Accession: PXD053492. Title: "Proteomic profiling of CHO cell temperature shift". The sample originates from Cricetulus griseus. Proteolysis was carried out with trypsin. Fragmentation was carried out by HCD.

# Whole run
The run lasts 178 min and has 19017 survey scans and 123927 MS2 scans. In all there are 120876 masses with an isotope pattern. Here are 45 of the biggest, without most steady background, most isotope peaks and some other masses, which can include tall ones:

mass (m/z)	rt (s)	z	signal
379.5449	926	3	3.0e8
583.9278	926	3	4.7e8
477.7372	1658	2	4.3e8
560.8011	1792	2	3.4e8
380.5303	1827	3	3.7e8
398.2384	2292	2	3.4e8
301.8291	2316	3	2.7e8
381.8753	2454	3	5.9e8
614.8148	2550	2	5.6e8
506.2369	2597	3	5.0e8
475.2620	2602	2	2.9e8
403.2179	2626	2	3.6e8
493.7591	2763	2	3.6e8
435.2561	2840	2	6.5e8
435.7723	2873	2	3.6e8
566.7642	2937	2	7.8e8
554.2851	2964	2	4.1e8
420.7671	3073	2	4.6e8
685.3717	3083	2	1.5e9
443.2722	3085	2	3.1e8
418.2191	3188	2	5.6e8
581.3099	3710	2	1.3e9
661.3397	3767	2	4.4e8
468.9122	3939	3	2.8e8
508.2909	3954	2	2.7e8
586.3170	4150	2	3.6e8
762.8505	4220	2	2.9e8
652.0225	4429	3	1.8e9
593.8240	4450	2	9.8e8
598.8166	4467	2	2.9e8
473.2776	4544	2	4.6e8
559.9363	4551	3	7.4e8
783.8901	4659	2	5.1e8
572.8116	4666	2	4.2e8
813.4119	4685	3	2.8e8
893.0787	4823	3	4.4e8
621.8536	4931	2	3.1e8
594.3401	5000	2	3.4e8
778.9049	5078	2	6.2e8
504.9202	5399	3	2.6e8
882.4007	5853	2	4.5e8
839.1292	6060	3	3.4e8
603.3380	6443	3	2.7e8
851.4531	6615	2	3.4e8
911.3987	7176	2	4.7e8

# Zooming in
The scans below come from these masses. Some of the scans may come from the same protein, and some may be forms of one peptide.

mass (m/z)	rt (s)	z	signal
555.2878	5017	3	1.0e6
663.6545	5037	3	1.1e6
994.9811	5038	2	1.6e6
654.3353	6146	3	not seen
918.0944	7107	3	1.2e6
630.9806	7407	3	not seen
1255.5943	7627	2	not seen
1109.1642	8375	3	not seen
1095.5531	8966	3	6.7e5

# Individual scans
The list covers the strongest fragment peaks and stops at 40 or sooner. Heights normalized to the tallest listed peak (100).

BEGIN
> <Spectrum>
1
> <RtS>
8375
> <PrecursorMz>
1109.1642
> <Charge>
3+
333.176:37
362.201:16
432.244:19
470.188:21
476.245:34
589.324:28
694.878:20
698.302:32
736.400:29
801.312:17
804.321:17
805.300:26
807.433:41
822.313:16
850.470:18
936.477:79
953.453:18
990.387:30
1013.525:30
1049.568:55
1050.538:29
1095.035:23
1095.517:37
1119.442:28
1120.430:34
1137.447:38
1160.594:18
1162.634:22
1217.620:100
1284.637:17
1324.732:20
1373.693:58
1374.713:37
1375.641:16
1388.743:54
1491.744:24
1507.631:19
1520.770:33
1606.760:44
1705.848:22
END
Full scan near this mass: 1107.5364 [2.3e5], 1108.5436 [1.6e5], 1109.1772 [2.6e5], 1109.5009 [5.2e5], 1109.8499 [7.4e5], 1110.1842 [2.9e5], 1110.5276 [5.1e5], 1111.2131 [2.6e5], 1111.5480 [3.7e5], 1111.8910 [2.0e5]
Ion assignments: {"y3 +SQK": 362.20, "y4 +N": 476.25, "y5 +L": 589.32, "y6 +F": 736.40, "y7 +A": 807.43, "y8 +E": 936.48, "y9 +I": 1049.57, "y10 +L": 1162.63, "y12 +PE": 1388.74, "y12++": 694.88, "y13 +C": 1491.74, "y14 +D": 1606.76, "y19++": 1095.04, "b8": 822.31, "b10 +WE": 1137.45, "b8-H2O": 804.32, "b8-NH3": 805.30, "b9-H2O": 990.39, "b10-H2O": 1119.44, "b10-NH3": 1120.43, "int PEEN": 470.19, "int PEENLD": 698.30}
Top hit: GFTDADNTWEPEENLDCPELIEAFLNSQK (highly likely, 90%)

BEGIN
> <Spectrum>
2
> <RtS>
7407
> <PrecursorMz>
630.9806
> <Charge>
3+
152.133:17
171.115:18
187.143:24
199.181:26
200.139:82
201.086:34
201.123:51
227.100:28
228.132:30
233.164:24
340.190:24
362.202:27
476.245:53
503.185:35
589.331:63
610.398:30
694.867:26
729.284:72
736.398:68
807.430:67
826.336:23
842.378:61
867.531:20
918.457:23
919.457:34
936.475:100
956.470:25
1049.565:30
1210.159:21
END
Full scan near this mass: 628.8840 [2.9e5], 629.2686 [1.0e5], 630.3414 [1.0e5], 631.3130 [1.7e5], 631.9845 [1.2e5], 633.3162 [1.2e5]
Compared with scan 1, this peptide measures about 1434.55 Da lighter. The peaks in common include scan 1's y3, y4, y5, y6, y7, y8, y9 and y12++.
Ion assignments: {"y3 +SQK": 362.20, "y4 +N": 476.25, "y5 +L": 589.33, "y6 +F": 736.40, "y7 +A": 807.43, "y8 +E": 936.48, "y9 +I": 1049.57, "y12++ +PEL": 694.87, "b2 +NL": 228.13, "b4 +DC[Carbamidomethyl]": 503.19, "b6 +PE": 729.28, "b7 +L": 842.38, "y8-H2O": 918.46, "y8-NH3": 919.46, "a2": 200.14, "int EA": 201.09, "int PE": 227.10}
Top hit: NLDC[Carbamidomethyl]PELIEAFLNSQK (almost certain, 99%)

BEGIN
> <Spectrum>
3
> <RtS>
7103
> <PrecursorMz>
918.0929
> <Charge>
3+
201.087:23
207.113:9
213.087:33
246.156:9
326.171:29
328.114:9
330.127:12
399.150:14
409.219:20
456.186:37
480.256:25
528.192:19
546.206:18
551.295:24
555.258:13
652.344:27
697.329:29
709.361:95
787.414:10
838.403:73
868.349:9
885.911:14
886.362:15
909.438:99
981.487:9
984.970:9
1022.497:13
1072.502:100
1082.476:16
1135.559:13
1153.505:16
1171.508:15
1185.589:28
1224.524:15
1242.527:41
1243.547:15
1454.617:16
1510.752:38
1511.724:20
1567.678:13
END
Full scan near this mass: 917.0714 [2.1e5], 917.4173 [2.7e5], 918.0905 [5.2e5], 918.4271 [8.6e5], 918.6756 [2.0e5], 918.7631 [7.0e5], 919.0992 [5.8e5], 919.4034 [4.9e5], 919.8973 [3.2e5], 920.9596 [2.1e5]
Ion assignments: {"y2 +AR": 246.16, "y3 +Y": 409.22, "y4 +A": 480.26, "y5 +A": 551.30, "y6 +T": 652.34, "y7 +G": 709.36, "y8 +E": 838.40, "y9 +A": 909.44, "y10 +Y": 1072.50, "y11 +L": 1185.59, "y14 +PDL": 1510.75, "b2 +AE": 201.09, "b3 +E": 330.13, "b5 +SE": 546.21, "b8 +PGW": 886.36, "b12": 1242.53, "b14 +PD": 1454.62, "b15 +L": 1567.68, "b4-H2O": 399.15, "b5-H2O": 528.19, "b8-H2O": 868.35, "b12-H2O": 1224.52, "int PD": 213.09, "int PDL": 326.17, "int PGWD": 456.19, "int PGWDV": 555.26}
Top hit: AEESEPGWDVAAPDLLYAEGTAAYAR (almost certain, 99%)

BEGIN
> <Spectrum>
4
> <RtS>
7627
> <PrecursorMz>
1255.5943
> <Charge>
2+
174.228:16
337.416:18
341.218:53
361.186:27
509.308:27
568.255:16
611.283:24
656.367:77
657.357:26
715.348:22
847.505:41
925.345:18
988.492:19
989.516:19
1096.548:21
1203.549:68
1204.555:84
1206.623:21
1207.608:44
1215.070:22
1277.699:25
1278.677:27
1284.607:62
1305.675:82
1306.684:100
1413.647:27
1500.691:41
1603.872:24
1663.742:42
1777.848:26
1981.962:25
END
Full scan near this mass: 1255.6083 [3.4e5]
Ion assignments: {"y3 +GER": 361.19, "y5 +SY": 611.28, "y10": 1284.61, "y11 +E": 1413.65, "y12 +S": 1500.69, "y13 +Y": 1663.74, "b11": 1096.55, "b8-H2O": 715.35}
Top hit: SAAEGLGFLYSEPNYWISYGER isolated at M+1 (highly likely, 90%)

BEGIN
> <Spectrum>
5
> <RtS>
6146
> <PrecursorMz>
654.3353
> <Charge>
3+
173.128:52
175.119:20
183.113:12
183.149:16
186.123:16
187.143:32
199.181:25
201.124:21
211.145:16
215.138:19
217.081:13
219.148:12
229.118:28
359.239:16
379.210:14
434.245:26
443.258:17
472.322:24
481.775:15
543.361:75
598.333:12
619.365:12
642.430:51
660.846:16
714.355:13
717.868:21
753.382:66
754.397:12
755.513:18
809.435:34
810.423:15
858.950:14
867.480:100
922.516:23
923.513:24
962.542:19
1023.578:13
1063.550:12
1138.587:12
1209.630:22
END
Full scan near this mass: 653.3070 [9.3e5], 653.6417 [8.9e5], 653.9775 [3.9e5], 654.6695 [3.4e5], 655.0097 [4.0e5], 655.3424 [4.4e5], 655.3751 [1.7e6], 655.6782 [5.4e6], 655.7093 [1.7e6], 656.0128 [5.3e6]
Ion assignments: {"y1 +R": 175.12, "y7": 867.48, "y7++": 434.25, "y9 +GV": 1023.58, "y10 +D": 1138.59, "y13++ +SAM": 714.36, "b2 +SL": 201.12, "b2-H2O": 183.11, "a2": 173.13}
Top hit: SLYGISAMDGVPFTLHPR (highly likely, 90%)

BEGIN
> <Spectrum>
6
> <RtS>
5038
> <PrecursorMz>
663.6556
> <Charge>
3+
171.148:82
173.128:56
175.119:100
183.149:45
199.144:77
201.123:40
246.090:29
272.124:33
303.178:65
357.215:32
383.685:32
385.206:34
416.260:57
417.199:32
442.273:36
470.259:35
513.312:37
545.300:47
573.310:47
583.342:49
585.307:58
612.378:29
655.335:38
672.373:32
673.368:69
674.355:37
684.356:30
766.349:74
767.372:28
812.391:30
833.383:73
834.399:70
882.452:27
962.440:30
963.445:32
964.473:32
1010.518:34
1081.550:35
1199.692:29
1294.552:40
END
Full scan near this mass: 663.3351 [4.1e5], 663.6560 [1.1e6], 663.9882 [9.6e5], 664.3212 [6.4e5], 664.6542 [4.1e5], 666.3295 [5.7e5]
Ion assignments: {"y1 +R": 175.12, "y2 +Q": 303.18, "y3 +L": 416.26, "y4 +E": 545.30, "y5 +Q": 673.37, "y6 +C[Carbamidomethyl]": 833.38, "y6++": 417.20, "y7 +E": 962.44, "b2 +VV": 199.14, "b6": 583.34, "a2": 171.15, "int DGV": 272.12, "int GVIS": 357.22, "int VIDG": 385.21, "y7 13C": 963.45}
Top hit: VVIDGVISDEEC[Carbamidomethyl]QELQR (almost certain, 99%)

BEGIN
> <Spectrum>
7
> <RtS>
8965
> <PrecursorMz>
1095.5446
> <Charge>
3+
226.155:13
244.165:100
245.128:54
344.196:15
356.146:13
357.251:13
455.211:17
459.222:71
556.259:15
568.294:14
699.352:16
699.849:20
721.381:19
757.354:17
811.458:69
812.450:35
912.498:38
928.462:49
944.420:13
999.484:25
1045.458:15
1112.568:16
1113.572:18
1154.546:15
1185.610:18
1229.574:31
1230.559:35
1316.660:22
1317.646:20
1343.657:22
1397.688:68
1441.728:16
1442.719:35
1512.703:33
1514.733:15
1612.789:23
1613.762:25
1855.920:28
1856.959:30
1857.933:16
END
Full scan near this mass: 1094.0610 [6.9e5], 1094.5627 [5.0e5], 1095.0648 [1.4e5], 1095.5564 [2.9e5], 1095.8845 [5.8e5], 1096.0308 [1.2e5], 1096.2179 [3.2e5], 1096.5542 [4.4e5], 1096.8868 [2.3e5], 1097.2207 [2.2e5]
Ion assignments: {"y2 +PK": 244.17, "y3 +I": 357.25, "y7": 811.46, "y8 +T": 912.50, "y10 +SW": 1185.61, "y12 +PD": 1397.69, "y12++": 699.35, "y13 +D": 1512.70, "y16 +PFV": 1855.92, "y16++": 928.46, "b8": 999.48, "b9 +I": 1112.57, "b11 +FG": 1316.66, "y2-H2O": 226.16, "int PF": 245.13, "int PFV": 344.20, "int PEE": 356.15, "int PEEV": 455.21, "int PFVD": 459.22, "int PEEVI": 568.29, "y12++ 13C": 699.85, "b9 13C": 1113.57}
Top hit: ELLFFAYDIFGIPFVDPDSWTPEEVIPK (highly likely, 90%)

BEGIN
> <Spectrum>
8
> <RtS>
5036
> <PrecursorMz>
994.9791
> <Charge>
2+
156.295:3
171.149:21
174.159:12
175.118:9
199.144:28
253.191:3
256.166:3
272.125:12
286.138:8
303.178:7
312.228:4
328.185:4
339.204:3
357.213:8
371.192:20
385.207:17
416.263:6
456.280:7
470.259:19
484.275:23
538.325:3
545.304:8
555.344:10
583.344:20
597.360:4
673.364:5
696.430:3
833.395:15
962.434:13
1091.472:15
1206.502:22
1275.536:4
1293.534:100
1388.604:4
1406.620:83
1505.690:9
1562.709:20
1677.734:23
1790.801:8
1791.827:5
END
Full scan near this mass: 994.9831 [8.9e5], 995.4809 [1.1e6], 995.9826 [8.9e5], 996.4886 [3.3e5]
The same neutral mass as scan 6, in a different charge state and at about the same time. Shared peaks include scan 6's b6, y1, y2, y3, y4, y5, y6 and y7.
Ion assignments: {"y1 +R": 175.12, "y2 +Q": 303.18, "y3 +L": 416.26, "y4 +E": 545.30, "y5 +Q": 673.36, "y6 +C[Carbamidomethyl]": 833.40, "y7 +E": 962.43, "y8 +E": 1091.47, "y9 +D": 1206.50, "y10 +S": 1293.53, "y11 +I": 1406.62, "y12 +V": 1505.69, "y13 +G": 1562.71, "y14 +D": 1677.73, "b2 +VV": 199.14, "b3 +I": 312.23, "b5 +DG": 484.28, "b6 +V": 583.34, "b7 +I": 696.43, "y10-H2O": 1275.54, "y11-H2O": 1388.60, "a2": 171.15, "a5": 456.28, "int DGV": 272.13, "int IDG": 286.14, "int VID": 328.19, "int GVIS": 357.21, "int QEL": 371.19, "int VIDG": 385.21}
Top hit: VVIDGVISDEEC[Carbamidomethyl]QELQR (almost certain, 99%)

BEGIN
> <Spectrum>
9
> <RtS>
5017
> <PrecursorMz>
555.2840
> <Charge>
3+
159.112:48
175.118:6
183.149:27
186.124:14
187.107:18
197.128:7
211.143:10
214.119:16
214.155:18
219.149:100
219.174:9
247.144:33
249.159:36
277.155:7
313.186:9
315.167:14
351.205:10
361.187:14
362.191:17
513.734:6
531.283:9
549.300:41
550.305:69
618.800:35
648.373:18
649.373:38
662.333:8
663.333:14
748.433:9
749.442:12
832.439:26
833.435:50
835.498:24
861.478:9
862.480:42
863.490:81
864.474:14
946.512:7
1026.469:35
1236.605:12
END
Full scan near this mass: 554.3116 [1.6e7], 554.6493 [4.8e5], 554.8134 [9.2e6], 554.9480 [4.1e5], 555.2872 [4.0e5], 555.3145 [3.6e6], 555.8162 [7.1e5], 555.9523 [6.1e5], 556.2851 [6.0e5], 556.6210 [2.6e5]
Ion assignments: {"y1 +R": 175.12, "y8": 1026.47, "y8++": 513.73, "y10 +PI": 1236.61, "y10++": 618.80, "b2 +SV": 187.11, "b3 +Q": 315.17, "a2": 159.11}
Top hit: SVQIPIYDFTTHSR (highly likely, 90%)
Another precursor seems to contribute: FVNVVPTFGK/2 at m/z 554.31, with b2 247.14, y3 351.21, b3 361.19, y5 549.30, y6 648.37, y8 861.48

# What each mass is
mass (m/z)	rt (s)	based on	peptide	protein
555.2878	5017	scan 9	SVQIPIYDFTTHSR	Uckl1
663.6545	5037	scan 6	VVIDGVISDEEC[Carbamidomethyl]QELQR	P3h1
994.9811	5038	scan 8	VVIDGVISDEEC[Carbamidomethyl]QELQR	P3h1
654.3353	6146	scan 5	SLYGISAMDGVPFTLHPR	Mvb12a
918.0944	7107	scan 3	AEESEPGWDVAAPDLLYAEGTAAYAR	P3h1
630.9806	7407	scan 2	NLDC[Carbamidomethyl]PELIEAFLNSQK	Cbx3
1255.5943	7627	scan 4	SAAEGLGFLYSEPNYWISYGER isolated at M+1	P3h2
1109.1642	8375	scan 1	GFTDADNTWEPEENLDCPELIEAFLNSQK	Cbx3
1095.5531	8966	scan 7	ELLFFAYDIFGIPFVDPDSWTPEEVIPK	P3h1

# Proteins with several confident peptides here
- Scans 1 and 2: 2 peptides of Chromobox 3 (Cbx3, Q6E6J8). These scans cover residues 53-81 of its 183 residues.
- Scans 3, 6, 7 and 8: 3 peptides of procollagen-proline 3-dioxygenase (P3h1, A0A9J7FC26). These scans cover residues 24-49, 377-404 and 501-517 of its 765 residues.